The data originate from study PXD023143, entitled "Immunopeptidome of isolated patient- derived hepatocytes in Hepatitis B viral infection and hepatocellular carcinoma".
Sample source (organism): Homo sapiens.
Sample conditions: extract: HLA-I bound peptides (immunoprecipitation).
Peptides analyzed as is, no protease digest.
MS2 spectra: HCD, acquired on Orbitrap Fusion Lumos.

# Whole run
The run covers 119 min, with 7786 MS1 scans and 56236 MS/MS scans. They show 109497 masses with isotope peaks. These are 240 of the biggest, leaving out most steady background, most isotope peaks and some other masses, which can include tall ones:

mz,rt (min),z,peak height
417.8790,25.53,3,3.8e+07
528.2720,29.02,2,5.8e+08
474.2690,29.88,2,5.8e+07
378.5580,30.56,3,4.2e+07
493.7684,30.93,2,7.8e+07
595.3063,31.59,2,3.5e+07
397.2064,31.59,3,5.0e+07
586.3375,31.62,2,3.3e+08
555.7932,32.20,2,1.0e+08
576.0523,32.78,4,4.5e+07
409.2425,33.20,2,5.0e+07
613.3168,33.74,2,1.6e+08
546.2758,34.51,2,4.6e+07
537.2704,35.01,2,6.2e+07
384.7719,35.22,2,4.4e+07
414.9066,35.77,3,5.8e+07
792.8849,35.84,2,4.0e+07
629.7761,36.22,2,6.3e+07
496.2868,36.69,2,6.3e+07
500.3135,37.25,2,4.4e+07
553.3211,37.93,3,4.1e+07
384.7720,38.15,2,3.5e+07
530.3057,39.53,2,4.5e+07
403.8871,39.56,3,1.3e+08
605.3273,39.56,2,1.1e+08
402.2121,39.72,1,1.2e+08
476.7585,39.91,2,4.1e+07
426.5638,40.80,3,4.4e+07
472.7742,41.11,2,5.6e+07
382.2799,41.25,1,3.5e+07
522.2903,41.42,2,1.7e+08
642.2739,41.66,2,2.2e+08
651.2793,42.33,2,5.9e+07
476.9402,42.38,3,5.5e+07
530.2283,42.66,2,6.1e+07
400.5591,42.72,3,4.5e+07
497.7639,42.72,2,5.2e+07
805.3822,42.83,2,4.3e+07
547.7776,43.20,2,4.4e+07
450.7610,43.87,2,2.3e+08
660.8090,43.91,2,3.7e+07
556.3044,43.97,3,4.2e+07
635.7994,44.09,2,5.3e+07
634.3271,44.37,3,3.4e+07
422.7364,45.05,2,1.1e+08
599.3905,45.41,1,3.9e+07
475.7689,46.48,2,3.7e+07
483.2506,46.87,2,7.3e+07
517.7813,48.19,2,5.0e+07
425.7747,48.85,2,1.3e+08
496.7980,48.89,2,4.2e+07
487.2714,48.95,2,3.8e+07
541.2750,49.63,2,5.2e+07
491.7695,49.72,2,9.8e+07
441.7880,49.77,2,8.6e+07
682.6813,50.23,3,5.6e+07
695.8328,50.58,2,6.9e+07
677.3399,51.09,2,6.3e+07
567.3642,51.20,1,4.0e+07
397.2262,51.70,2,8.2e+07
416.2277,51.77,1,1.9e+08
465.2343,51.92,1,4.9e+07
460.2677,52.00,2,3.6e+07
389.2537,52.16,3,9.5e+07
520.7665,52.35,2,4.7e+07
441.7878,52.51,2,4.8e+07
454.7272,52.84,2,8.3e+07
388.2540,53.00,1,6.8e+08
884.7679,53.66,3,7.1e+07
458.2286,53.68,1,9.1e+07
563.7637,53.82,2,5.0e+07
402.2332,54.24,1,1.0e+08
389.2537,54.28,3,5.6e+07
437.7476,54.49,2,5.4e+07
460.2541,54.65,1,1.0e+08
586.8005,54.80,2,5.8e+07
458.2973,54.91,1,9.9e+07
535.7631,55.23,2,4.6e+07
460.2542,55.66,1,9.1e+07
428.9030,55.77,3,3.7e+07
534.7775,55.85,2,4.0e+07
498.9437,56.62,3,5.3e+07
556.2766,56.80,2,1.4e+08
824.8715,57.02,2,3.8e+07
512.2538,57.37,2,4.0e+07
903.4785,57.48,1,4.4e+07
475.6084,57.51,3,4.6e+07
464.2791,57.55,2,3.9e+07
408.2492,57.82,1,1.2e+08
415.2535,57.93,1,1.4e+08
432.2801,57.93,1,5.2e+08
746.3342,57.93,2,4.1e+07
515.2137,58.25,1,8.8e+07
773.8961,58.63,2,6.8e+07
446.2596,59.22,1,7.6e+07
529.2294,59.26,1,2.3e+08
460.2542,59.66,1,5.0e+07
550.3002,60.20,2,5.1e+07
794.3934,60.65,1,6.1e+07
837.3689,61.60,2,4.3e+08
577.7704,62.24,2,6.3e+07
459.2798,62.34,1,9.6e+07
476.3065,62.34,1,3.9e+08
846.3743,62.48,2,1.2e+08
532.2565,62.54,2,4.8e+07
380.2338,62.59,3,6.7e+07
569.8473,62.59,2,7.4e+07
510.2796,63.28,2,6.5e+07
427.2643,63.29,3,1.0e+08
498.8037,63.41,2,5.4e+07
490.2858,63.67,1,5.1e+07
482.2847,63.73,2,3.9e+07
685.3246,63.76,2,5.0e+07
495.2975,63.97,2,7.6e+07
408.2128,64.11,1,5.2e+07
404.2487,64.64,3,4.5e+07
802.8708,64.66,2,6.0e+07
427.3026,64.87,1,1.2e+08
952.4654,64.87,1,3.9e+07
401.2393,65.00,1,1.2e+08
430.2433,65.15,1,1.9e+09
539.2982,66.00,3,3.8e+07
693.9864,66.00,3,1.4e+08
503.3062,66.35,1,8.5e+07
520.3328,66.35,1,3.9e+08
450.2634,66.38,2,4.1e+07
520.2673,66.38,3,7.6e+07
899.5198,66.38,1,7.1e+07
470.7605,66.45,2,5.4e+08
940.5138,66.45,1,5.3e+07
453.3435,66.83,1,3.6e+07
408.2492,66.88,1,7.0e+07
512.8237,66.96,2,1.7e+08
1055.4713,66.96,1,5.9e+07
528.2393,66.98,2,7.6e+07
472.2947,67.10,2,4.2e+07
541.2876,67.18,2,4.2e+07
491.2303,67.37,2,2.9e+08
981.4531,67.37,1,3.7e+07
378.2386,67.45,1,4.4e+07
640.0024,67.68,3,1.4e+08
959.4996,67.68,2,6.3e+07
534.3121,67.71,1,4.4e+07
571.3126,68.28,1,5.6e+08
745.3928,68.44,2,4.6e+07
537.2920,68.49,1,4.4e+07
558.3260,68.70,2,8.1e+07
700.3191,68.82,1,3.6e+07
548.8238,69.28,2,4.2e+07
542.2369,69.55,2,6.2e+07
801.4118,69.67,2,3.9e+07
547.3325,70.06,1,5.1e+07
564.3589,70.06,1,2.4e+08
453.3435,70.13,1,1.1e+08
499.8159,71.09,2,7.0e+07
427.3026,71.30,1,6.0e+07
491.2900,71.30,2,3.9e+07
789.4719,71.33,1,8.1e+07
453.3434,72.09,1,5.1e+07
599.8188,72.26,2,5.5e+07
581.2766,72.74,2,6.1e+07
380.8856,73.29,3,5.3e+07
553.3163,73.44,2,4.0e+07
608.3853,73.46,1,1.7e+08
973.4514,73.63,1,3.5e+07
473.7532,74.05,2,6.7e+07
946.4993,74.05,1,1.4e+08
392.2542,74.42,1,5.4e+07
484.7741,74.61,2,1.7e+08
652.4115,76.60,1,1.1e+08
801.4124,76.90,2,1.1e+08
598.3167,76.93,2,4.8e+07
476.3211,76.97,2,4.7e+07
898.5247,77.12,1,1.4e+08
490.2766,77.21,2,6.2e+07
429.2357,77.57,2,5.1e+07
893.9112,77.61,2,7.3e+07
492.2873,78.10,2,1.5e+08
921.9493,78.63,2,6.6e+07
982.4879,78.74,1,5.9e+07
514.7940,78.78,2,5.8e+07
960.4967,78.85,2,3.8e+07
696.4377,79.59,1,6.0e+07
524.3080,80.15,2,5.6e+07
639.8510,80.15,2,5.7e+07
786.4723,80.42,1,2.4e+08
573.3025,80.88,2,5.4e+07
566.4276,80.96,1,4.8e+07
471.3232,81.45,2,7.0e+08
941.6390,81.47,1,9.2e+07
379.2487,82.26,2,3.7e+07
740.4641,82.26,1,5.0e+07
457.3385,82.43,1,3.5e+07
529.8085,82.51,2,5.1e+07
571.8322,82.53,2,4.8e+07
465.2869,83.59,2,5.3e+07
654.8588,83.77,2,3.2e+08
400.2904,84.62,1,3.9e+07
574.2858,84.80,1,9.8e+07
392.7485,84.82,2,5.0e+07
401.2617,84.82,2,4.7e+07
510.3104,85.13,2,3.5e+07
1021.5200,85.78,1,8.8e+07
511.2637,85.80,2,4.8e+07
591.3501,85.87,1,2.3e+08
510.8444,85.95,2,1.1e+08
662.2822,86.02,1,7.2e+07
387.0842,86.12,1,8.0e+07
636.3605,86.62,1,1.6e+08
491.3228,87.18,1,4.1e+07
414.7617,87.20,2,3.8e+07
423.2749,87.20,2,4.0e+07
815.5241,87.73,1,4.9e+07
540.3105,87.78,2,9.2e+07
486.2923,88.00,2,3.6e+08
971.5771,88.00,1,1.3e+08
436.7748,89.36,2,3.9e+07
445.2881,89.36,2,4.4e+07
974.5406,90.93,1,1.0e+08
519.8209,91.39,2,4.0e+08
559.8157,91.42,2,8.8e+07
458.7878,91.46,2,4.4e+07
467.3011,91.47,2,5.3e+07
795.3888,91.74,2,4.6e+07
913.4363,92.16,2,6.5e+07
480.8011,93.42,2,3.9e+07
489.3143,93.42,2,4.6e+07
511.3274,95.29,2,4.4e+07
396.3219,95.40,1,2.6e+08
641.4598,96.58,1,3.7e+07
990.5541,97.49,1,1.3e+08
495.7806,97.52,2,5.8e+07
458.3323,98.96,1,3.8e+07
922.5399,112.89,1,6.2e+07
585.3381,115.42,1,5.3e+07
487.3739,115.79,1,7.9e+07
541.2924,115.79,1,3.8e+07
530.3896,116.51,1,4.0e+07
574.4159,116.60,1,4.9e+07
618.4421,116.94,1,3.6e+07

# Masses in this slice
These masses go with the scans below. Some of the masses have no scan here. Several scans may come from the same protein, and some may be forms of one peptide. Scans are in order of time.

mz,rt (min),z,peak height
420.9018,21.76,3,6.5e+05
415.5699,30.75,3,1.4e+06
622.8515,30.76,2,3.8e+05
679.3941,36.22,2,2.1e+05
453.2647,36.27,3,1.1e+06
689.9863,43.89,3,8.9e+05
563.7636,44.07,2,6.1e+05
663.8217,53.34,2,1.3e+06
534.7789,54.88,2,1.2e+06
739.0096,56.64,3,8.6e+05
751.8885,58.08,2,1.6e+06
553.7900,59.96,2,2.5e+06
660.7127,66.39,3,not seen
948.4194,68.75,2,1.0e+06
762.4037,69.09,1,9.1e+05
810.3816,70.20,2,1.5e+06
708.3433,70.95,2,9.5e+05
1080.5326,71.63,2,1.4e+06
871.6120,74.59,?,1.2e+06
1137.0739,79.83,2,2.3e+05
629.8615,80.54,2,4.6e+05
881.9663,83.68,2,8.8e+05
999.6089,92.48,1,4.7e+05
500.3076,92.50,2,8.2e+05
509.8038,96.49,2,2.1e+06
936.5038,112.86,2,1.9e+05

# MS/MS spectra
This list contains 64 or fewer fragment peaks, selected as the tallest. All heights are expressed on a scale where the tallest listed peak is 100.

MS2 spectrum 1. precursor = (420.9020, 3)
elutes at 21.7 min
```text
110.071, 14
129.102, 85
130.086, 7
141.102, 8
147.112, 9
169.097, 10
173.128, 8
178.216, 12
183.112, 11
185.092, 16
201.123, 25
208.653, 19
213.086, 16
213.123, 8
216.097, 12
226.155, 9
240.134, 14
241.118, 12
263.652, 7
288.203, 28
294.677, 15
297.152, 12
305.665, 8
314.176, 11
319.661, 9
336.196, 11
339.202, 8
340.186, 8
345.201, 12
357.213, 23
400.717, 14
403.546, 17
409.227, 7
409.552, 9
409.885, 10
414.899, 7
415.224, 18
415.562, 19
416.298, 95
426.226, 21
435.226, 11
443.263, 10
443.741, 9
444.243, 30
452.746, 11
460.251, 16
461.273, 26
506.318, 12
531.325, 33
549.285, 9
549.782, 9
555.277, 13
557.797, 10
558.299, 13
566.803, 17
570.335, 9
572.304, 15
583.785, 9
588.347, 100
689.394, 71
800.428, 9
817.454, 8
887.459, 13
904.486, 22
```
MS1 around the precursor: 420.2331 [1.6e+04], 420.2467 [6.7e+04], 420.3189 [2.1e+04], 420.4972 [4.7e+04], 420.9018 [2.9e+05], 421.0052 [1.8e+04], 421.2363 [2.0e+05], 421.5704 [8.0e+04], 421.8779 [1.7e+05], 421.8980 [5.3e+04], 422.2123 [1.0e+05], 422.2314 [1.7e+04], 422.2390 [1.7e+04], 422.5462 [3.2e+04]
Labelled peaks: 147.112 is y1 +K, 416.298 is y3 +LR, 208.653 is y3++, 531.325 is y4 +D, 588.347 is y5 +G, 294.677 is y5++, 689.394 is y6 +T, 345.201 is y6++, 817.454 is y7 +Q, 409.227 is y7++, 904.486 is y8 +S, 452.746 is y8++, 566.803 is y10++ +EV, 357.213 is b3 +KEV, 444.243 is b4 +S, 572.304 is b5 +Q, 557.797 is b10++, 129.102 is y1-H2O, 130.086 is y1-NH3, 570.335 is y5-H2O, 336.196 is y6-H2O++, 800.428 is y7-NH3, 400.717 is y7-NH3++, 887.459 is y8-NH3, 443.741 is y8-H2O++, 240.134 is b2-H2O, 241.118 is b2-NH3, 339.202 is b3-H2O, 340.186 is b3-NH3, 555.277 is b5-NH3, 549.285 is b10-NH3++, 414.899 is parent-H2O+++, 415.224 is parent-NH3+++, 216.097 is internal SQ, 415.562 is parent-NH3+++ iso1, 549.782 is b10-NH3++ iso1, 558.299 is b10++ iso1
Proposed peptide: KEVSQTGDLRK
Match confidence: 99%
From: Alpha-aminoadipic semialdehyde synthase, mitochondrial (AASS, Q9UDR5)

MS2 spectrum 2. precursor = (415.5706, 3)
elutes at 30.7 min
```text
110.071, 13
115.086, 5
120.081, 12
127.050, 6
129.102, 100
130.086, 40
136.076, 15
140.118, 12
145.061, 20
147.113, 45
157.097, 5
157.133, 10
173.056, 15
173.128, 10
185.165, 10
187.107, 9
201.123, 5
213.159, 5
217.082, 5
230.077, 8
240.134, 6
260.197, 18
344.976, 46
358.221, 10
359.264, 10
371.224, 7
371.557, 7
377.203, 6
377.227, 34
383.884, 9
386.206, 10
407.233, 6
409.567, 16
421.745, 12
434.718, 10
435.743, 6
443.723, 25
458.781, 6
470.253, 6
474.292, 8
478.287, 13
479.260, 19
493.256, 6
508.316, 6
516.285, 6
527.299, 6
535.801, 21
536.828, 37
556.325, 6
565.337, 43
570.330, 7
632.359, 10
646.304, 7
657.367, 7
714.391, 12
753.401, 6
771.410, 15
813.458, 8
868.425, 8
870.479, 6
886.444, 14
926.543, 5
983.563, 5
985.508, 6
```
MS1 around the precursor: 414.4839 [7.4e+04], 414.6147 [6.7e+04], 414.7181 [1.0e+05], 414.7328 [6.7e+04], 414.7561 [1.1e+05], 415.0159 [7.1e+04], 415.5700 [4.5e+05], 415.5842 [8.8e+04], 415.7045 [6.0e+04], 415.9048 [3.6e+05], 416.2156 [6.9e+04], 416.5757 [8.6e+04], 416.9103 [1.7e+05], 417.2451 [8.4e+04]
Labelled peaks: 147.113 is y1 +K, 260.197 is y2 +L, 359.264 is y3 +V, 474.292 is y4 +D, 632.359 is y6 +GT, 458.781 is y8++ +RK, 508.316 is y9++ +V, 536.828 is y10++ +G, 358.221 is y10+++, 565.337 is y11++ +G, 377.227 is y11+++, 173.056 is b2 +DG, 230.077 is b3 +G, 771.410 is b8, 386.206 is b8++, 886.444 is b9 +D, 443.723 is b9++, 985.508 is b10 +V, 493.256 is b10++, 129.102 is y1-H2O, 130.086 is y1-NH3, 753.401 is b8-H2O, 377.203 is b8-H2O++, 868.425 is b9-H2O, 434.718 is b9-H2O++, 145.061 is a2, 409.567 is parent-H2O+++, 157.097 is internal GV, 185.165 is internal VL-CO, 213.159 is internal VL, 217.082 is internal TD
Proposed peptide: DGGVRKGTDVLK
Match confidence: 99%
From: 2-Hydroxyacid oxidase 1 (HAO1, Q9UJM8)

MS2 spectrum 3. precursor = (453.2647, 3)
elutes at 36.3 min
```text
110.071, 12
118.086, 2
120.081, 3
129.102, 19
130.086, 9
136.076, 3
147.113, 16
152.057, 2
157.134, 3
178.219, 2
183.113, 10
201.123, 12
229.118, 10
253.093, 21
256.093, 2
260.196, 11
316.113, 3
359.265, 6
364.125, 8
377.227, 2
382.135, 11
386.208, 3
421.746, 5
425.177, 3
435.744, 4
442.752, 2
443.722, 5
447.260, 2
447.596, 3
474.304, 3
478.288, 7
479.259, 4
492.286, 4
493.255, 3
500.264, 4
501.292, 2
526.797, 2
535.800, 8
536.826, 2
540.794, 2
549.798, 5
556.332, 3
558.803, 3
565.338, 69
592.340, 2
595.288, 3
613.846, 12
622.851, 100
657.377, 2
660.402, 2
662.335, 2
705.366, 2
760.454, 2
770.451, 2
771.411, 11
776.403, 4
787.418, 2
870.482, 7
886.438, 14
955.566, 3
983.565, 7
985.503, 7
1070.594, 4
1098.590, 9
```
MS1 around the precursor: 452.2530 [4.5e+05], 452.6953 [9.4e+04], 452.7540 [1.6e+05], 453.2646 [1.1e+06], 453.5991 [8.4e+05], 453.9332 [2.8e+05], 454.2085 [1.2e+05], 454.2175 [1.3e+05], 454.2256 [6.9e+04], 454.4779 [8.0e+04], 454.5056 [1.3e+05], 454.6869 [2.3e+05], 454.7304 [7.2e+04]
Relative to scan 2, this peptide measures about 113.08 Da heavier. Shared peaks include that scan's y1, y2, y3, y10++, y11++ and y11+++. Moved by the same mass, divided by the ion's charge: that scan's b8++ to 442.752 (b9++ here), b9++ to 500.264 (b10++ here), b10 to 1098.590 (b11 here), b10++ to 549.798 (b11++ here).
Labelled peaks: 147.113 is y1 +K, 260.196 is y2 +L, 359.265 is y3 +V, 760.454 is y7, 536.826 is y10++ +GVR, 565.338 is y11++ +G, 377.227 is y11+++, 622.851 is y12++ +D, 229.118 is b2 +LD, 442.752 is b9++, 500.264 is b10++ +D, 1098.590 is b11 +V, 549.798 is b11++, 129.102 is y1-H2O, 130.086 is y1-NH3, 556.332 is y11-H2O++, 613.846 is y12-H2O++, 540.794 is b11-H2O++, 201.123 is a2, 1070.594 is a11, 447.260 is parent-H2O+++, 447.596 is parent-H2O+++ iso1
Proposed peptide: LDGGVRKGTDVLK
Match confidence: 99%
From: 2-Hydroxyacid oxidase 1 (HAO1, Q9UJM8)

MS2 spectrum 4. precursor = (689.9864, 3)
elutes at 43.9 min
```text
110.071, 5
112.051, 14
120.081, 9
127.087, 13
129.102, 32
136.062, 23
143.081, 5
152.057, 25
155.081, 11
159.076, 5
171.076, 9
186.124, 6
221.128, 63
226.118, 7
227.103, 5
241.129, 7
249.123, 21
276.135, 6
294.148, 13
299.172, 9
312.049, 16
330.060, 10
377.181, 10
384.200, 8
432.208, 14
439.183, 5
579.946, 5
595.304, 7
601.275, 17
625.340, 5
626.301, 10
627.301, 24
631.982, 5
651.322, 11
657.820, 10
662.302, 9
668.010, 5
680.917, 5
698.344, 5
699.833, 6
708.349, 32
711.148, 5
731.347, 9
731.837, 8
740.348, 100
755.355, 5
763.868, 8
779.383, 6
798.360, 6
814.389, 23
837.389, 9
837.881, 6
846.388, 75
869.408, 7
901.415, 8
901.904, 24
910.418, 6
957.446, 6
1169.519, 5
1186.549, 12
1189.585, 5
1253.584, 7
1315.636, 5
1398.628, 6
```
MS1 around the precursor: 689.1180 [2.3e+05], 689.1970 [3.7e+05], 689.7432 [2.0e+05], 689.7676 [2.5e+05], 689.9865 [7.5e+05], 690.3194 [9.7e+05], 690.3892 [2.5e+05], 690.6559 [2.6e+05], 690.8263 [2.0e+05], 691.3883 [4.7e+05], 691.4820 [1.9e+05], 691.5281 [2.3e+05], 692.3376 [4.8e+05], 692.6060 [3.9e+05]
Labelled peaks: 294.148 is y2 +KM(ox), 1253.584 is y10, 627.301 is y10++, 740.348 is y12++ +PE, 846.388 is y14++ +PD, 910.418 is y15++ +Q, 249.123 is b2 +TF, 377.181 is b3 +Q, 595.304 is y10-CH4SO++, 708.349 is y12-CH4SO++, 731.347 is y12-H2O++, 731.837 is y12-NH3++, 814.389 is y14-CH4SO++, 837.389 is y14-H2O++, 837.881 is y14-NH3++, 901.415 is y15-H2O++, 901.904 is y15-NH3++, 221.128 is a2, 226.118 is internal QP, 227.103 is internal PE, 276.135 is internal FQ, 439.183 is internal PDPE, 120.081 is Imm-F
Proposed peptide: TFQPDPEPREYGQTQKM(ox)
Match confidence: 90%
From: 2-oxoisovalerate dehydrogenase subunit beta, mitochondrial (BCKDHB, P21953)

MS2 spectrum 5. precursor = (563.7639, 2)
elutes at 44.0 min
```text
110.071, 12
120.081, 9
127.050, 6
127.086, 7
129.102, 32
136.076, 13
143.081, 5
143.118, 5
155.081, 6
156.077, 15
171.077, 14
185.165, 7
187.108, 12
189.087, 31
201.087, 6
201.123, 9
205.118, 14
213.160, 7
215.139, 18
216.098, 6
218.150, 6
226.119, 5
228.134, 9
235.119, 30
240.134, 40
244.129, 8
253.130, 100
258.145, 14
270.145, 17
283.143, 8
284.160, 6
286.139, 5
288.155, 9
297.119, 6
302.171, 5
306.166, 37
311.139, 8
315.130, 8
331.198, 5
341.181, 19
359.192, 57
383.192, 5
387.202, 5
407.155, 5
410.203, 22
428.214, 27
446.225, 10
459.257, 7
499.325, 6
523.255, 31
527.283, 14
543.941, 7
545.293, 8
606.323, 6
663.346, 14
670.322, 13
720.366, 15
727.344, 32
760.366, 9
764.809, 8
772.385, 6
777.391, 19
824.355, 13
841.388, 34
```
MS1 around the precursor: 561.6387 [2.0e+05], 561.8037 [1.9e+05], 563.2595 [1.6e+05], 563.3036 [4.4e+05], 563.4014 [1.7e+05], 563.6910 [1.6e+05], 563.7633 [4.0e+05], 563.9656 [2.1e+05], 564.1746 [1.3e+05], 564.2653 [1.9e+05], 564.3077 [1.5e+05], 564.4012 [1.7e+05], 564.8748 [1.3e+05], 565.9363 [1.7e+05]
Labelled peaks: 218.150 is y2 +AK, 523.255 is y5 +SAM(ox), 670.322 is y6 +F, 727.344 is y7 +G, 841.388 is y8 +N, 286.139 is b3 +GDI, 129.102 is y1-H2O, 201.123 is y2-NH3, 459.257 is y5-CH4SO, 606.323 is y6-CH4SO, 663.346 is y7-CH4SO, 777.391 is y8-CH4SO, 824.355 is y8-NH3, 258.145 is a3, 120.081 is Imm-F
Proposed peptide: GDINGFSAM(ox)AK
Match confidence: 99%
From: Alpha-aminoadipic semialdehyde synthase, mitochondrial (AASS, Q9UDR5)

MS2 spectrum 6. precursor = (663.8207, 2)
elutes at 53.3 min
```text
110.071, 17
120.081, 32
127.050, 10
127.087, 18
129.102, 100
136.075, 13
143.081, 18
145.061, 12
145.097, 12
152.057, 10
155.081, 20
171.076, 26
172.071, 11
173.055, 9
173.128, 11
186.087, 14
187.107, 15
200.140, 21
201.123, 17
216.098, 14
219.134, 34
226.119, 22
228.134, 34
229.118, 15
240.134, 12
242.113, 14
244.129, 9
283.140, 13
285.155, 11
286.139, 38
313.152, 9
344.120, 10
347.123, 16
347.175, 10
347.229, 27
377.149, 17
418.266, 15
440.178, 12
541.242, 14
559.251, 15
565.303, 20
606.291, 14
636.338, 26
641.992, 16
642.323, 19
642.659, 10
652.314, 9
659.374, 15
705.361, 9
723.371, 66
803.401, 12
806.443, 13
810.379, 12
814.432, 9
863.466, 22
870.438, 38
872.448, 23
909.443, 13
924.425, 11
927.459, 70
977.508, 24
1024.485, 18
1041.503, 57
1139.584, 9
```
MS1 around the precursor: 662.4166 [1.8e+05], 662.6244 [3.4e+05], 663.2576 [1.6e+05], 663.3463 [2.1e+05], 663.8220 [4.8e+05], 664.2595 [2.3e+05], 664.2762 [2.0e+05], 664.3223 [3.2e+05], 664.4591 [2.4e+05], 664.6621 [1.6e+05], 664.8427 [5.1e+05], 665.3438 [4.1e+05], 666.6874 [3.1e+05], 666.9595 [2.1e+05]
Against scan 5, this peptide measures about 200.11 Da heavier. Shared peaks include scan 5's b3. Shifted by that mass: that scan's y2 to 418.266 (y4 here), y5 to 723.371 (y7 here), y6 to 870.438 (y8 here), y7 to 927.459 (y9 here), y8 to 1041.503 (y10 here).
Labelled peaks: 219.134 is y2 +TV, 347.229 is y3 +K, 418.266 is y4 +A, 565.303 is y5 +M(ox), 636.338 is y6 +A, 723.371 is y7 +S, 870.438 is y8 +F, 927.459 is y9 +G, 1041.503 is y10 +N, 173.055 is b2 +GD, 286.139 is b3 +I, 201.123 is y2-H2O, 659.374 is y7-CH4SO, 705.361 is y7-H2O, 806.443 is y8-CH4SO, 863.466 is y9-CH4SO, 909.443 is y9-H2O, 977.508 is y10-CH4SO, 1024.485 is y10-NH3, 440.178 is b5-NH3, 145.061 is a2, 285.155 is internal ING, 347.175 is internal M(ox)AK, 377.149 is internal SAM(ox)A, 120.081 is Imm-F
Proposed peptide: GDINGFSAM(ox)AKTV
Match confidence: 99%
From: Alpha-aminoadipic semialdehyde synthase, mitochondrial (AASS, Q9UDR5)

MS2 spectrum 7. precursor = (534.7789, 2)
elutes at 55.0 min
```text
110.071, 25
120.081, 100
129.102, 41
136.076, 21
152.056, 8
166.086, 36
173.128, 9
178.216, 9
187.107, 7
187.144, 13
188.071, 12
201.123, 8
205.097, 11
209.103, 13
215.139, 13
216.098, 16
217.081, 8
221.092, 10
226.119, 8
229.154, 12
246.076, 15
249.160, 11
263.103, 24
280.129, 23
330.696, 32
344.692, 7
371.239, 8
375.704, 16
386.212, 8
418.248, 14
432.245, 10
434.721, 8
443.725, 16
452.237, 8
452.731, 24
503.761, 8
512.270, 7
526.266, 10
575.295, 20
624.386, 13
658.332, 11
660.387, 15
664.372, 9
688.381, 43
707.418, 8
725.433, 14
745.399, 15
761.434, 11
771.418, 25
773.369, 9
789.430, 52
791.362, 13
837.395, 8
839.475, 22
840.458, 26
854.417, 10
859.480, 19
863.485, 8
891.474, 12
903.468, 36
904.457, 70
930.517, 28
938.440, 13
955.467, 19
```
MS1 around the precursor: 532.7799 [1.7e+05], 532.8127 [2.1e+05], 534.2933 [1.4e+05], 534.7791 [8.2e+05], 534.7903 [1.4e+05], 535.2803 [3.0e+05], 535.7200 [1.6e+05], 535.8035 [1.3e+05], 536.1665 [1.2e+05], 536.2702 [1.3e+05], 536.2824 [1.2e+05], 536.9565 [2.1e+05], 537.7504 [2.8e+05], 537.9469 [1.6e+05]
Labelled peaks: 166.086 is y1 +F, 280.129 is y2 +N, 854.417 is y7, 955.467 is y8 +T, 215.139 is b2 +IT, 371.239 is b3 +R, 575.295 is b5 +M(ox)G, 688.381 is b6 +L, 344.692 is b6++, 789.430 is b7 +T, 903.468 is b8 +N, 452.237 is b8++, 263.103 is y2-NH3, 837.395 is y7-NH3, 938.440 is y8-NH3, 725.433 is b7-CH4SO, 771.418 is b7-H2O, 386.212 is b7-H2O++, 839.475 is b8-CH4SO, 443.725 is b8-NH3++, 187.144 is a2, 660.387 is a6, 761.434 is a7, 526.266 is parent-NH3++, 216.098 is internal TN, 120.081 is Imm-F
Proposed peptide: ITRM(ox)GLTNF
Match confidence: 99%
From: LIM domain-binding protein 2 (LDB2, O43679)

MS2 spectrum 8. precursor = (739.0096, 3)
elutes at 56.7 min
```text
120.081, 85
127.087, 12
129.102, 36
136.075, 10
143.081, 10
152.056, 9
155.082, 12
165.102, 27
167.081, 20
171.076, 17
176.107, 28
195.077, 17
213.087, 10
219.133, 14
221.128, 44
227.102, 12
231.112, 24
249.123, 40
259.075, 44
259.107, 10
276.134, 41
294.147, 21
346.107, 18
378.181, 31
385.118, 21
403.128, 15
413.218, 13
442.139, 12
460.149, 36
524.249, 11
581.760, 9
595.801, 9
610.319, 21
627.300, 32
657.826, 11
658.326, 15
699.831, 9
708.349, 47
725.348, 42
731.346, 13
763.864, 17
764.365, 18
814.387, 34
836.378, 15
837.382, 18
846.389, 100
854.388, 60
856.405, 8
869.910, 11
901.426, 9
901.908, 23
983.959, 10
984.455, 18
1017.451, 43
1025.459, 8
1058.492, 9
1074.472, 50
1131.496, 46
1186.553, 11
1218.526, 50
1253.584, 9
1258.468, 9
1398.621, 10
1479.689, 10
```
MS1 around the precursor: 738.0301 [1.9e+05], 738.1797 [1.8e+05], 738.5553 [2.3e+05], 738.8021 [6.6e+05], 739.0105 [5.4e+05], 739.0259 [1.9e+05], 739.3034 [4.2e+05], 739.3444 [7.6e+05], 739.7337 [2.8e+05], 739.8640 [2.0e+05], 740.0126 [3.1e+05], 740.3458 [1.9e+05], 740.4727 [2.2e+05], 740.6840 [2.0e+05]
Relative to scan 4, the neutral mass is about 147.07 Da heavier. Recurring here: that scan's y2, y10, y10++ and y14++. Moved by the same mass, divided by the ion's charge: that scan's b3 to 524.249 (b4 here), y15++ to 983.959 (y16++ here).
Labelled peaks: 294.147 is y2 +KM(ox), 1253.584 is y10, 627.300 is y10++, 1479.689 is y12 +PE, 846.389 is y14++ +PD, 983.959 is y16++ +FQ, 249.123 is b2 +FT, 524.249 is b4 +FQ, 731.346 is y12-H2O++, 814.387 is y14-CH4SO++, 837.382 is y14-H2O++, 901.908 is y15-NH3++, 1025.459 is y17-H2O++, 231.112 is b2-H2O, 378.181 is b3-H2O, 221.128 is a2, 213.087 is internal PD, 227.102 is internal PE, 276.134 is internal FQ, 120.081 is Imm-F, 136.075 is Imm-Y, 984.455 is y16++ iso1
Proposed peptide: FTFQPDPEPREYGQTQKM(ox)
Match confidence: 90%
From: 2-oxoisovalerate dehydrogenase subunit beta, mitochondrial (BCKDHB, P21953)

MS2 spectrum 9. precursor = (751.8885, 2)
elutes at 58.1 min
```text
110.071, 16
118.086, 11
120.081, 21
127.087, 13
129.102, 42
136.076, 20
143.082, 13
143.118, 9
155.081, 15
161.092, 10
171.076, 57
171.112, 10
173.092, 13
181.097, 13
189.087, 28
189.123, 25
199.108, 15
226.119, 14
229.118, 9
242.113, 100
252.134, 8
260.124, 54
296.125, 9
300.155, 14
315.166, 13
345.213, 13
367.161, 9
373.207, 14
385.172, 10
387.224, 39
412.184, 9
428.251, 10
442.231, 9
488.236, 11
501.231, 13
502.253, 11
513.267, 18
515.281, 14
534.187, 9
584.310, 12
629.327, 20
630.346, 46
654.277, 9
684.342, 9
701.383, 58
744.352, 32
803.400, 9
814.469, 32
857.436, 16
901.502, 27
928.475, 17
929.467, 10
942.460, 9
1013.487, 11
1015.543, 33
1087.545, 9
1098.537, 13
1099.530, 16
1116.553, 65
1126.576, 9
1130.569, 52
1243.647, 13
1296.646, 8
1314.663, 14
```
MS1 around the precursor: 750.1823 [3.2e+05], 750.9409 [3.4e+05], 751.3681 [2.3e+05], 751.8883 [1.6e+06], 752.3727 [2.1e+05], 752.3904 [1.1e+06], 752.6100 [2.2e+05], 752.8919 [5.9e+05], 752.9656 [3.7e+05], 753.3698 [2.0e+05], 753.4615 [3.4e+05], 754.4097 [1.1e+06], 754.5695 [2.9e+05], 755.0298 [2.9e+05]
Labelled peaks: 118.086 is y1 +V, 189.123 is y2 +A, 387.224 is y4 +PT, 502.253 is y5 +D, 630.346 is y6 +K, 701.383 is y7 +A, 814.469 is y8 +L, 901.502 is y9 +S, 1015.543 is y10 +N, 1130.569 is y11 +D, 1243.647 is y12 +L, 189.087 is b2 +TS, 260.124 is b3 +A, 373.207 is b4 +L, 488.236 is b5 +D, 1116.553 is b11, 1314.663 is b13 +PT, 171.112 is y2-H2O, 171.076 is b2-H2O, 242.113 is b3-H2O, 1098.537 is b11-H2O, 1099.530 is b11-NH3, 1296.646 is b13-H2O, 684.342 is b14-H2O++, 161.092 is a2, 345.213 is a4, 155.081 is internal TA-H2O, 173.092 is internal TA, 181.097 is internal PT-H2O, 199.108 is internal PT, 229.118 is internal LD, 300.155 is internal ALD, 315.166 is internal NSL, 385.172 is internal DPTA, 428.251 is internal LAKD, 442.231 is internal KDPT
Proposed peptide: TSALDNSLAKDPTAV
Match confidence: 99%
From: 2-oxoisovalerate dehydrogenase subunit beta, mitochondrial (BCKDHB, P21953)

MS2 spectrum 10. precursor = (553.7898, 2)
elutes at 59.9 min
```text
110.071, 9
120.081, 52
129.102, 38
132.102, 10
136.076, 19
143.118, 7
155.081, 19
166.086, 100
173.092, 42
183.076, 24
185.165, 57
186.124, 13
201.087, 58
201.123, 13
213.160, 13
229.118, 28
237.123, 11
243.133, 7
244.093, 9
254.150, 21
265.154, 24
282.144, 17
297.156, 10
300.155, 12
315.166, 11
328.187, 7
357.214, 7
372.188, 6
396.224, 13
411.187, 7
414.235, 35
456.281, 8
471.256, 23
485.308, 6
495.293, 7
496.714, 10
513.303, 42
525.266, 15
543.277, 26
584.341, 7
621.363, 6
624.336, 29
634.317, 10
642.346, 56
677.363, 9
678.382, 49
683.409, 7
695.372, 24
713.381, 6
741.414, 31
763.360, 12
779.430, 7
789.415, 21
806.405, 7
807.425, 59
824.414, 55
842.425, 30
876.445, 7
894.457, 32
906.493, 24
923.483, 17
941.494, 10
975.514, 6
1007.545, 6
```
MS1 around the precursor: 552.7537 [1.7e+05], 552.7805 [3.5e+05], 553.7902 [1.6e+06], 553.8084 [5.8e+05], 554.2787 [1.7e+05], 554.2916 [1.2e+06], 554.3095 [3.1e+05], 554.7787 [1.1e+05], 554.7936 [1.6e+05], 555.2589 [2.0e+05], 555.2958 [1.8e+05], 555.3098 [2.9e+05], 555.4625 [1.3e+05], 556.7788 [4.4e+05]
Labelled peaks: 166.086 is y1 +F, 265.154 is y2 +V, 621.363 is y5 +KVE, 678.382 is y6 +G, 807.425 is y7 +E, 906.493 is y8 +V, 201.087 is b2 +EA, 300.155 is b3 +V, 713.381 is b7, 842.425 is b8 +E, 941.494 is b9 +V, 789.415 is y7-H2O, 183.076 is b2-H2O, 282.144 is b3-H2O, 411.187 is b4-H2O, 695.372 is b7-H2O, 824.414 is b8-H2O, 923.483 is b9-H2O, 173.092 is a2, 186.124 is internal GK, 201.123 is internal VE-CO, 229.118 is internal VE, 297.156 is internal EGK-H2O, 315.166 is internal EGK, 328.187 is internal VEV, 357.214 is internal KVE, 414.235 is internal VEGK, 456.281 is internal KVEV, 120.081 is Imm-F
Proposed peptide: EAVEGKVEVF
Match confidence: 99%
From: 2-Hydroxyacid oxidase 1 (HAO1, Q9UJM8)

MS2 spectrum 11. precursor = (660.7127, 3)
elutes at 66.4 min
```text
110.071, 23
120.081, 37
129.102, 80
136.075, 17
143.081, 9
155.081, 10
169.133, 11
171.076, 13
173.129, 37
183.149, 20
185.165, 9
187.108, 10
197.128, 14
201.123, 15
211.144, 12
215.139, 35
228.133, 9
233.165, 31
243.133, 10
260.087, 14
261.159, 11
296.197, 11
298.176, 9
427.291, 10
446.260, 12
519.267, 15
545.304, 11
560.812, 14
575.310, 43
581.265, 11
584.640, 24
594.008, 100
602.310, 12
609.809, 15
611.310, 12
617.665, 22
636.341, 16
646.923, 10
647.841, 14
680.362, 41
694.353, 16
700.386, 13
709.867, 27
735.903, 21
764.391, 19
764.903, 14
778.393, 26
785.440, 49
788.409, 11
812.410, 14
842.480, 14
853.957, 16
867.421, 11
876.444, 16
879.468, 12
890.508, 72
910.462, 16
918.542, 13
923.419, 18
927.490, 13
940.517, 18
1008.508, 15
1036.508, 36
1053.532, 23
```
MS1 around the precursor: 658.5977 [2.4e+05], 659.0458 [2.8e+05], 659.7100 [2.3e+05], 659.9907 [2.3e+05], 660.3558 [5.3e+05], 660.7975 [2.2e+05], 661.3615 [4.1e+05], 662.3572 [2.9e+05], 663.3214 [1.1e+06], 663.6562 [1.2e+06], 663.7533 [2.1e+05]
Labelled peaks: 545.304 is y5, 636.341 is y12++, 700.386 is y13++ +K, 735.903 is y14++ +A, 785.440 is y15++ +V, 890.508 is y17++ +PI, 594.008 is y17+++, 201.123 is b2 +SL, 298.176 is b3 +P, 173.129 is a2
Proposed peptide: SLPIVAKGILRGDDAREAV
Match confidence: 90%
From: 2-Hydroxyacid oxidase 1 (HAO1, Q9UJM8)

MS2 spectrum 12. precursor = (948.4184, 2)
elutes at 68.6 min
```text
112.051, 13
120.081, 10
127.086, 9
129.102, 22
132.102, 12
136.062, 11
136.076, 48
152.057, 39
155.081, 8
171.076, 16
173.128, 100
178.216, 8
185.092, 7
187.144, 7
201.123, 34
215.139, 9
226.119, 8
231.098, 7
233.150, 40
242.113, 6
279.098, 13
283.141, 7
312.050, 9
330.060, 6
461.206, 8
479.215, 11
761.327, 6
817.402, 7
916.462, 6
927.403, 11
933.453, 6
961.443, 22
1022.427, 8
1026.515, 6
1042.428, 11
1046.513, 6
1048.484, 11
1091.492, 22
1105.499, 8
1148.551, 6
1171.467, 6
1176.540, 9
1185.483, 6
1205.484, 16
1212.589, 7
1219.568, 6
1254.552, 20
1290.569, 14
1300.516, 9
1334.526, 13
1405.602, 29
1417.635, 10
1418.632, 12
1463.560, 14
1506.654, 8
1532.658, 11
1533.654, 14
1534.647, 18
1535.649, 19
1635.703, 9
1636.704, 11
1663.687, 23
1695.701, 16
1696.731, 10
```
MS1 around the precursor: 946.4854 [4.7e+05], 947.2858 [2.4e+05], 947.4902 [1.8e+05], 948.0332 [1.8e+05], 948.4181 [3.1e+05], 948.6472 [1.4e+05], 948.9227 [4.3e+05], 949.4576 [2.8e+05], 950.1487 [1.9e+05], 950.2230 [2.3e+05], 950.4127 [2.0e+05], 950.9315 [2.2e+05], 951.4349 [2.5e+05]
Labelled peaks: 132.102 is y1 +L, 233.150 is y2 +T, 1091.492 is y10, 1254.552 is y11 +Y, 1417.635 is y12 +Y, 1532.658 is y13 +D, 1695.701 is y14 +Y, 201.123 is b2 +SI, 479.215 is b4 +YD, 961.443 is b7 +YYR, 1048.484 is b8 +S, 1105.499 is b9 +G, 1176.540 is b10 +A, 1290.569 is b11 +N, 1405.602 is b12 +D, 1534.647 is b13 +E, 1663.687 is b14 +E, 215.139 is y2-H2O, 461.206 is b4-H2O, 173.128 is a2, 1506.654 is a13, 1635.703 is a14, 231.098 is internal ET, 279.098 is internal YD, 136.076 is Imm-Y, 1418.632 is y12 iso1, 1533.654 is y13 iso1, 1535.649 is b13 iso1, 1636.704 is a14 iso1
Proposed peptide: SIYDYYRSGANDEETL
Match confidence: 99%
From: 2-Hydroxyacid oxidase 1 (HAO1, Q9UJM8)

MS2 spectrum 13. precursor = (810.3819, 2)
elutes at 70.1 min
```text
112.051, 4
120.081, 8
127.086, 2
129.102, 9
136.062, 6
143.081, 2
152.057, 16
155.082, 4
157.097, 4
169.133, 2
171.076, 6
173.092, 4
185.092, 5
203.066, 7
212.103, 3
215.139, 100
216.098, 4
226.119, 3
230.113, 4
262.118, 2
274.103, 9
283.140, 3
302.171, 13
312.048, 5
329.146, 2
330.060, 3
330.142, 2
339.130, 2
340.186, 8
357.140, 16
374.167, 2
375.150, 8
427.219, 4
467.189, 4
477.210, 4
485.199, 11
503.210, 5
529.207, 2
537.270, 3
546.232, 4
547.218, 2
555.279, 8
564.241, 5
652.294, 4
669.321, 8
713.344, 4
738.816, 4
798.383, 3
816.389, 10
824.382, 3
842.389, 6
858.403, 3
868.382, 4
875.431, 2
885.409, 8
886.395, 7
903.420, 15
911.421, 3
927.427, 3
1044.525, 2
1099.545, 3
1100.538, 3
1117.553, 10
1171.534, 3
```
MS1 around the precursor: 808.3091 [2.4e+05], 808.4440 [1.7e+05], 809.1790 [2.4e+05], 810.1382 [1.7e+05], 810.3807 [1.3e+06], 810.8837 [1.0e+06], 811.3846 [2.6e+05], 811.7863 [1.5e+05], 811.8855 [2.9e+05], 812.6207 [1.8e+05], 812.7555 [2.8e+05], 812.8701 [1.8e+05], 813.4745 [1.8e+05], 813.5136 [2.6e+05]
Labelled peaks: 215.139 is y2 +PV, 302.171 is y3 +S, 1117.553 is y10, 203.066 is b2 +SD, 274.103 is b3 +A, 375.150 is b4 +T, 503.210 is b5 +Q, 713.344 is b7 +PL, 842.389 is b8 +E, 1099.545 is y10-H2O, 357.140 is b4-H2O, 485.199 is b5-H2O, 824.382 is b8-H2O, 155.082 is internal AT-H2O, 157.097 is internal SP-CO, 173.092 is internal AT, 185.092 is internal SP, 212.103 is internal TQ-H2O, 216.098 is internal SQ, 226.119 is internal QP, 230.113 is internal TQ, 262.118 is internal NF, 330.142 is internal SQN, 340.186 is internal PLE, 427.219 is internal PLES, 477.210 is internal SQNF, 555.279 is internal PLESQ, 669.321 is internal PLESQN, 120.081 is Imm-F
Proposed peptide: SDATQPLESQNFSPV
Match confidence: 99%
From: Alpha-aminoadipic semialdehyde synthase, mitochondrial (AASS, Q9UDR5)

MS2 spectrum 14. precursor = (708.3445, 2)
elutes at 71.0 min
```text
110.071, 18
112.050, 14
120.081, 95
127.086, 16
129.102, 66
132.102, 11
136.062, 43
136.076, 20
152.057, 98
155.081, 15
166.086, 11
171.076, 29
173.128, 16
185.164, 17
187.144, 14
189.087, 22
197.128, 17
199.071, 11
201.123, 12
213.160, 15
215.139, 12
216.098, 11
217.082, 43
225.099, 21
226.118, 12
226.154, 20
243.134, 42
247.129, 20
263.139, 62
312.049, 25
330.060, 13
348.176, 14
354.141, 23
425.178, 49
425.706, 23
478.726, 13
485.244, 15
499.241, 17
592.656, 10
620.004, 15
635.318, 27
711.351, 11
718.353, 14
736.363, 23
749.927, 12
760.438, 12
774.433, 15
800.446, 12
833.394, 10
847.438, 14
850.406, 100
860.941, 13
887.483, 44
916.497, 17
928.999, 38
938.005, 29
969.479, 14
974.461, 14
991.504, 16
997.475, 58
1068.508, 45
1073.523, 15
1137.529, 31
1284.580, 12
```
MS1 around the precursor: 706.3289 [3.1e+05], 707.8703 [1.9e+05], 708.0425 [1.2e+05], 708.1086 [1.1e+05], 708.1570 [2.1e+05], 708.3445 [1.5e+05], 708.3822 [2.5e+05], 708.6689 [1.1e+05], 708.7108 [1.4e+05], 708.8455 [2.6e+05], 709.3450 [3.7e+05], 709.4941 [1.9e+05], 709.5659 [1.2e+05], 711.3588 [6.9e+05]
Labelled peaks: 132.102 is y1 +I, 348.176 is y3 +SE, 991.504 is y10, 225.099 is b2 +SH, 354.141 is b3 +E, 425.178 is b4 +A, 635.318 is b6 +PL, 736.363 is b7 +T, 850.406 is b9 +GG, 425.706 is b9++, 997.475 is b10 +F, 499.241 is b10++, 1068.508 is b11 +A, 1284.580 is b13 +SE, 243.134 is y2-H2O, 718.353 is b7-H2O, 1137.529 is b12-H2O, 969.479 is a10, 216.098 is internal TGG, 110.071 is Imm-H, 120.081 is Imm-F
Proposed peptide: SHEAPLTGGFASEI
Match confidence: 99%
From: 2-oxoisovalerate dehydrogenase subunit beta, mitochondrial (BCKDHB, P21953)

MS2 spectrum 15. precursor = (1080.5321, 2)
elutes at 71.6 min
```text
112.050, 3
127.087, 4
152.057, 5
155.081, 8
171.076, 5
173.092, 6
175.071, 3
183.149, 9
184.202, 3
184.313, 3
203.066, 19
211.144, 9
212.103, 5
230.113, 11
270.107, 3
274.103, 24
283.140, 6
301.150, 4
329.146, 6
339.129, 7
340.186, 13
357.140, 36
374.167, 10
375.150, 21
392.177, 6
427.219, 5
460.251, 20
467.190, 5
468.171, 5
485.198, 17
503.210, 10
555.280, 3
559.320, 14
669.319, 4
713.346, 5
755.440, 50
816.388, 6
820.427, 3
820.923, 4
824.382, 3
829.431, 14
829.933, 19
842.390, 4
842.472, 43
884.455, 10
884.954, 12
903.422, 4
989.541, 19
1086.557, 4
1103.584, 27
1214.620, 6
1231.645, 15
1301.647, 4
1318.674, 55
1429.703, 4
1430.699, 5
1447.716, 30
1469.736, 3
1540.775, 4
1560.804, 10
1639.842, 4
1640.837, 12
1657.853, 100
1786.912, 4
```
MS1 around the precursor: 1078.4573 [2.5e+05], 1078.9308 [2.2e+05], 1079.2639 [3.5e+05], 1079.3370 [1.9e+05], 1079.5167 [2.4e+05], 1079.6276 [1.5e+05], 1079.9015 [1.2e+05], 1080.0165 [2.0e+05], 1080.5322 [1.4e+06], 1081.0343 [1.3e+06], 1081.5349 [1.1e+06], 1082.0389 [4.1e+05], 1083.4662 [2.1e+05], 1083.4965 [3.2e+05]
Against scan 13, the neutral mass is about 540.30 Da heavier. The peaks in common include scan 13's b2, b3, b4, b5, b7 and b8. Shifted by that mass: scan 13's y2 to 755.440 (y7 here), y3 to 842.472 (y8 here), y10 to 1657.853 (y15 here).
Labelled peaks: 460.251 is y4, 559.320 is y5 +V, 755.440 is y7 +PV, 842.472 is y8 +S, 989.541 is y9 +F, 1103.584 is y10 +N, 1231.645 is y11 +Q, 1318.674 is y12 +S, 1447.716 is y13 +E, 1560.804 is y14 +L, 1657.853 is y15 +P, 829.431 is y15++, 203.066 is b2 +SD, 274.103 is b3 +A, 375.150 is b4 +T, 503.210 is b5 +Q, 713.346 is b7 +PL, 842.390 is b8 +E, 1086.557 is y10-NH3, 1214.620 is y11-NH3, 1301.647 is y12-NH3, 1429.703 is y13-H2O, 1430.699 is y13-NH3, 1639.842 is y15-H2O, 1640.837 is y15-NH3, 820.427 is y15-H2O++, 820.923 is y15-NH3++, 884.455 is y16-H2O++, 884.954 is y16-NH3++, 357.140 is b4-H2O, 485.198 is b5-H2O, 824.382 is b8-H2O, 175.071 is a2, 155.081 is internal AT-H2O, 173.092 is internal AT, 183.149 is internal PL-CO, 211.144 is internal PL, 212.103 is internal TQ-H2O, 230.113 is internal TQ, 283.140 is internal ATQ-H2O, 301.150 is internal ATQ, 340.186 is internal PLE, 427.219 is internal PLES, 555.280 is internal PLESQ, 669.319 is internal PLESQN, 829.933 is y15++ iso1
Proposed peptide: SDATQPLESQNFSPVVRDAV
Match confidence: 99%
From: Alpha-aminoadipic semialdehyde synthase, mitochondrial (AASS, Q9UDR5)

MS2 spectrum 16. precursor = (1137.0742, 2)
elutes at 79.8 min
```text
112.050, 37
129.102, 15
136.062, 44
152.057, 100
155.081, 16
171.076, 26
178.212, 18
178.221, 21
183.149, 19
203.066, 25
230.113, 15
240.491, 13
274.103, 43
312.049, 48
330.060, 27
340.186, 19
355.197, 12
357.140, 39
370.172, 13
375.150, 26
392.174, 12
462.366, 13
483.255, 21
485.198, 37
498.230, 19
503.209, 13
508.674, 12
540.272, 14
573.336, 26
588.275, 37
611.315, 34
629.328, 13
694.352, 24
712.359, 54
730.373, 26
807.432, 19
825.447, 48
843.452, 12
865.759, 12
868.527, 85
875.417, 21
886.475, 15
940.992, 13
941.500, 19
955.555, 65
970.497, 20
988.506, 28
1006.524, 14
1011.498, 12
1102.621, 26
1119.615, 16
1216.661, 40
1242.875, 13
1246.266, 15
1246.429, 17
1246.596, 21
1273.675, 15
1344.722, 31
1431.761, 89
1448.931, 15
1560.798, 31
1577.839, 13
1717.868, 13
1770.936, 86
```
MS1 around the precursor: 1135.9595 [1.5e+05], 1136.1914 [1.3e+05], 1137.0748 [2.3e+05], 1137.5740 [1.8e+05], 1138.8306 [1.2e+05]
Relative to scan 15, this peptide measures about 113.08 Da heavier. Recurring here: scan 15's b2, b3, b4 and b5. Moved by the same mass: that scan's y4 to 573.336 (y5 here), y7 to 868.527 (y8 here), y8 to 955.555 (y9 here), y9 to 1102.621 (y10 here), y10 to 1216.661 (y11 here).
Labelled peaks: 573.336 is y5, 868.527 is y8 +PVV, 955.555 is y9 +S, 1102.621 is y10 +F, 1216.661 is y11 +N, 1344.722 is y12 +Q, 1431.761 is y13 +S, 1560.798 is y14 +E, 1770.936 is y16 +PL, 203.066 is b2 +SD, 274.103 is b3 +A, 375.150 is b4 +T, 503.209 is b5 +Q, 940.992 is y17-H2O++, 357.140 is b4-H2O, 485.198 is b5-H2O, 340.186 is internal PLE, 941.500 is y17-H2O++ iso1
Proposed peptide: SDATQPLESQNFSPVVRDAVI
Match confidence: 99%
From: Alpha-aminoadipic semialdehyde synthase, mitochondrial (AASS, Q9UDR5)

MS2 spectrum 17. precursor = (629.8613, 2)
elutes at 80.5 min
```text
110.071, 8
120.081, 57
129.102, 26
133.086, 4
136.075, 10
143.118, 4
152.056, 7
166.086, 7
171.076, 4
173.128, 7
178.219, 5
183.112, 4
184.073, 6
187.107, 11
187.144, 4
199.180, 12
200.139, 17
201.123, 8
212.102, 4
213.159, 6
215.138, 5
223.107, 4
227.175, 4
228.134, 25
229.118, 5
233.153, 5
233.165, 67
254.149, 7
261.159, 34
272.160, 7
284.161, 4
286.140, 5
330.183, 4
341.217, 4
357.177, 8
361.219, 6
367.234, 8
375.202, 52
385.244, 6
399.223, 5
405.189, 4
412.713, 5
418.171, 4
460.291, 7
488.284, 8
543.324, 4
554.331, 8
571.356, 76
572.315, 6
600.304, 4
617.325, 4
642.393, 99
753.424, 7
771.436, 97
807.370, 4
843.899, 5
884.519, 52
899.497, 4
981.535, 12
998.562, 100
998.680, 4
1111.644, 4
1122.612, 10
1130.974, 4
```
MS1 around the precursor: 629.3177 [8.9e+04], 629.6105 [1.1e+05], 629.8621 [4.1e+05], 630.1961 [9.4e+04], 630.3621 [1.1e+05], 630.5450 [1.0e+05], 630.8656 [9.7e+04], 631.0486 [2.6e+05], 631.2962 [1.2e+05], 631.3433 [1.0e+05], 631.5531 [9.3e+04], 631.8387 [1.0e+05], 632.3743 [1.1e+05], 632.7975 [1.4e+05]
Labelled peaks: 361.219 is y3 +SRV, 571.356 is y5 +PI, 642.393 is y6 +A, 771.436 is y7 +E, 884.519 is y8 +L, 998.562 is y9 +N, 1111.644 is y10 +L, 261.159 is b2 +FL, 375.202 is b3 +N, 488.284 is b4 +L, 617.325 is b5 +E, 554.331 is y5-NH3, 753.424 is y7-H2O, 981.535 is y9-NH3, 600.304 is b5-NH3, 233.165 is a2, 460.291 is a4, 173.128 is internal IS-CO, 183.112 is internal IS-H2O, 200.139 is internal LN-CO, 201.123 is internal IS, 228.134 is internal LN, 341.217 is internal LNL, 357.177 is internal NLE, 120.081 is Imm-F
Proposed peptide: FLNLEAPISRV
Match confidence: 99%
From: 2-oxoisovalerate dehydrogenase subunit beta, mitochondrial (BCKDHB, P21953)

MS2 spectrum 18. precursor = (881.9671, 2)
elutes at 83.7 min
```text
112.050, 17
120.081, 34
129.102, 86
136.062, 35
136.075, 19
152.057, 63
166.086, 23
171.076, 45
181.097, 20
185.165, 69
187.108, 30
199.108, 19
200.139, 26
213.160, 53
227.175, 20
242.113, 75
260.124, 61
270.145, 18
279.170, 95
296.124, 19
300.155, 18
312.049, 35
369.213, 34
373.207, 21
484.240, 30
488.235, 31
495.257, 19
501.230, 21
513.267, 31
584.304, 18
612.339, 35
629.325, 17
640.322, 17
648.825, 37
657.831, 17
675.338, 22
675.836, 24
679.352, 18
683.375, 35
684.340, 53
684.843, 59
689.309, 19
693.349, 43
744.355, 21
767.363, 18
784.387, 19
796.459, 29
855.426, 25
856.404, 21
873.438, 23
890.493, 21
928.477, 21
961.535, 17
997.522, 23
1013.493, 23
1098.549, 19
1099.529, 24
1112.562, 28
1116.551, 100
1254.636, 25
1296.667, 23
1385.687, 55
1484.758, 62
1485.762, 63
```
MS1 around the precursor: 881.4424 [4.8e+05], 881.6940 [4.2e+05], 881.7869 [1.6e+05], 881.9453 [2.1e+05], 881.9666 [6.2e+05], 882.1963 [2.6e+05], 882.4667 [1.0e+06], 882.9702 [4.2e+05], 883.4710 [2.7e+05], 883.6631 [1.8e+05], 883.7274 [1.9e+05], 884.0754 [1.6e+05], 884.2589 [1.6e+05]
Against scan 9, the neutral mass is about 260.16 Da heavier. Shared peaks include that scan's b3, b4, b5 and b11. Shifted by that mass: scan 9's y6 to 890.493 (y8 here), y7 to 961.535 (y9 here).
Labelled peaks: 166.086 is y1 +F, 279.170 is y2 +I, 890.493 is y8, 961.535 is y9 +A, 260.124 is b3 +TSA, 373.207 is b4 +L, 488.235 is b5 +D, 689.309 is b7 +NS, 873.438 is b9 +LA, 1116.551 is b11 +KD, 657.831 is b13++ +PT, 1385.687 is b14 +A, 693.349 is b14++, 1484.758 is b15 +V, 171.076 is b2-H2O, 242.113 is b3-H2O, 784.387 is b8-H2O, 855.426 is b9-H2O, 856.404 is b9-NH3, 1098.549 is b11-H2O, 1099.529 is b11-NH3, 648.825 is b13-H2O++, 684.340 is b14-H2O++, 181.097 is internal PT-H2O, 185.165 is internal VI-CO, 199.108 is internal PT, 200.139 is internal AK, 213.160 is internal VI, 270.145 is internal PTA, 300.155 is internal ALD, 369.213 is internal PTAV, 120.081 is Imm-F, 684.843 is b14-H2O++ iso1, 1485.762 is b15 iso1
Proposed peptide: TSALDNSLAKDPTAVIF
Match confidence: 99%
From: 2-oxoisovalerate dehydrogenase subunit beta, mitochondrial (BCKDHB, P21953)

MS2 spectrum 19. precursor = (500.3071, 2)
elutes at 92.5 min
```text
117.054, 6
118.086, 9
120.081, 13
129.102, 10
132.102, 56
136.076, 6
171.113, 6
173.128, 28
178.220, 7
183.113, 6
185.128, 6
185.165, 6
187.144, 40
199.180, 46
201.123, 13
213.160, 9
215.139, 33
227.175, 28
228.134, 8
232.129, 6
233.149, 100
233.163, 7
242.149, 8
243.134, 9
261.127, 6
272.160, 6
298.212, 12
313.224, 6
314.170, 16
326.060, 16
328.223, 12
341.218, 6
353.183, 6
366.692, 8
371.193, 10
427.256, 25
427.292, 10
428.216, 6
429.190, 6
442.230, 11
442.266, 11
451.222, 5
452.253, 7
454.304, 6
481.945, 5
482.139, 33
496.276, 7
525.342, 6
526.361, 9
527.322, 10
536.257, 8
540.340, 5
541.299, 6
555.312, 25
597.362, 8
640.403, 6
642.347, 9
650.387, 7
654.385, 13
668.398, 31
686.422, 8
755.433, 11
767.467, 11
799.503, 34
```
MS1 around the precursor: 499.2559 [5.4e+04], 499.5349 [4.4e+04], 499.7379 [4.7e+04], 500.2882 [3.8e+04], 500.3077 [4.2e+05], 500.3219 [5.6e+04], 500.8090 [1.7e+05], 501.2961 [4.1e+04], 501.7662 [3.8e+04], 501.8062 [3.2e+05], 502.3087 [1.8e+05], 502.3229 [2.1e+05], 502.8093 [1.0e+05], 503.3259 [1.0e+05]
Labelled peaks: 132.102 is y1 +L, 233.149 is y2 +T, 227.175 is b2 +LL, 298.212 is b3 +A, 427.256 is b4 +E, 540.340 is b5 +I, 597.362 is b6 +G, 668.398 is b7 +A, 767.467 is b8 +V, 215.139 is y2-H2O, 442.266 is y5-H2O, 755.433 is y8-H2O, 650.387 is b7-H2O, 199.180 is a2, 640.403 is a7, 171.113 is internal IG, 173.128 is internal VT-CO, 183.113 is internal VT-H2O, 185.128 is internal LA, 201.123 is internal VT, 228.134 is internal GAV, 242.149 is internal IGA, 243.134 is internal EI, 272.160 is internal AVT, 314.170 is internal LAE, 341.218 is internal IGAV, 371.193 is internal AEIG
Proposed peptide: LLAEIGAVTL
Match confidence: 99%
From: tRNA-splicing endonuclease subunit Sen34 (TSEN34, Q9BSV6)

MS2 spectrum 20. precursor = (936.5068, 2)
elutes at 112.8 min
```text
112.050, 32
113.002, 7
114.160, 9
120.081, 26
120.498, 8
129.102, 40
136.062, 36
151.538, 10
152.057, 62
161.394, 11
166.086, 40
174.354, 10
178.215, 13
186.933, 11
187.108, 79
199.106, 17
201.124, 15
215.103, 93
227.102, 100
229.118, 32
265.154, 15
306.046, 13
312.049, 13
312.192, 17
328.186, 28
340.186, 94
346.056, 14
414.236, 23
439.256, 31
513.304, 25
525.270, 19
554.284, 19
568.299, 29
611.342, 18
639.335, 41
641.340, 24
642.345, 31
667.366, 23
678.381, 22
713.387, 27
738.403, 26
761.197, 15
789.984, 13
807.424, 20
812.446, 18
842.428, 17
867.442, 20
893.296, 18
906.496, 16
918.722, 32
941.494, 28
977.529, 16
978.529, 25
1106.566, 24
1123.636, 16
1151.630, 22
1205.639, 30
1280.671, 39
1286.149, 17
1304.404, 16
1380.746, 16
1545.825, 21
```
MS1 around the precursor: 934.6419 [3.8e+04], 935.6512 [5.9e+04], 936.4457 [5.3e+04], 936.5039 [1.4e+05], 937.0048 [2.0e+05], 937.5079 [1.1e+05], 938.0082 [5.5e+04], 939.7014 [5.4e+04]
Against scan 10, the neutral mass is about 765.43 Da heavier. Shared peaks include that scan's y1, y2, y6, y7 and y8.
Labelled peaks: 166.086 is y1 +F, 265.154 is y2 +V, 678.381 is y6, 807.424 is y7 +E, 906.496 is y8 +V, 977.529 is y9 +A, 1106.566 is y10 +E, 1205.639 is y11 +V, 215.103 is b2 +DV, 328.186 is b3 +L, 554.284 is b5 +PE, 667.366 is b6 +I, 187.108 is a2, 340.186 is internal LPE, 414.236 is internal VEGK, 439.256 is internal VLPE, 568.299 is internal PEIVE, 639.335 is internal PEIVEA, 120.081 is Imm-F
Proposed peptide: DVLPEIVEAVEGKVEVF
Match confidence: 99%
From: 2-Hydroxyacid oxidase 1 (HAO1, Q9UJM8)

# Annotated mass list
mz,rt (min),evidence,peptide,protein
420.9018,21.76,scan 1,KEVSQTGDLRK,AASS
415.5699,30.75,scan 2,DGGVRKGTDVLK,HAO1
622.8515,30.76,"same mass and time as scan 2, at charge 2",DGGVRKGTDVLK,HAO1
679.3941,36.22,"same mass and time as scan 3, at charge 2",LDGGVRKGTDVLK,HAO1
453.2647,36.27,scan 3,LDGGVRKGTDVLK,HAO1
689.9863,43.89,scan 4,TFQPDPEPREYGQTQKM(ox),BCKDHB
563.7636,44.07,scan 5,GDINGFSAM(ox)AK,AASS
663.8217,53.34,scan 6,GDINGFSAM(ox)AKTV,AASS
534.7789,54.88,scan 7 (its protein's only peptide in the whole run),ITRM(ox)GLTNF,LDB2 (rests on one peptide)
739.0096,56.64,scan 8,FTFQPDPEPREYGQTQKM(ox),BCKDHB
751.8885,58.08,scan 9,TSALDNSLAKDPTAV,BCKDHB
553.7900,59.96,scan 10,EAVEGKVEVF,HAO1
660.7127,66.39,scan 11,SLPIVAKGILRGDDAREAV,HAO1
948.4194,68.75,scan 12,SIYDYYRSGANDEETL,HAO1
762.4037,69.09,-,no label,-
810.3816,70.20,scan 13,SDATQPLESQNFSPV,AASS
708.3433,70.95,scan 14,SHEAPLTGGFASEI,BCKDHB
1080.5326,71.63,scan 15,SDATQPLESQNFSPVVRDAV,AASS
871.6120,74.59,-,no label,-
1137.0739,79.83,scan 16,SDATQPLESQNFSPVVRDAVI,AASS
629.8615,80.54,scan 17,FLNLEAPISRV,BCKDHB
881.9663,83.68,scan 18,TSALDNSLAKDPTAVIF,BCKDHB
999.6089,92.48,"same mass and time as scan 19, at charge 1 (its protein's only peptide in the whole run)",LLAEIGAVTL,TSEN34 (rests on one peptide)
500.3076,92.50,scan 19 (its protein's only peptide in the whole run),LLAEIGAVTL,TSEN34 (rests on one peptide)
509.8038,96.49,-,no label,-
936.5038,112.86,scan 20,DVLPEIVEAVEGKVEVF,HAO1

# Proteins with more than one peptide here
- Scans 1, 5, 6, 13, 15 and 16: 6 peptides of Alpha-aminoadipic semialdehyde synthase, mitochondrial (AASS, Q9UDR5). These scans cover residues 249-259, 429-449 and 862-874 of its 926 residues.
- Scans 2, 3, 10, 11, 12 and 20: 6 peptides of 2-Hydroxyacid oxidase 1 (HAO1, Q9UJM8). These scans cover residues 22-37, 230-248 and 273-302 of its 370 residues.
- Scans 4, 8, 9, 14, 17 and 18: 6 peptides of 2-oxoisovalerate dehydrogenase subunit beta, mitochondrial (BCKDHB, P21953). These scans cover residues 54-71, 78-94, 328-341 and 350-360 of its 392 residues.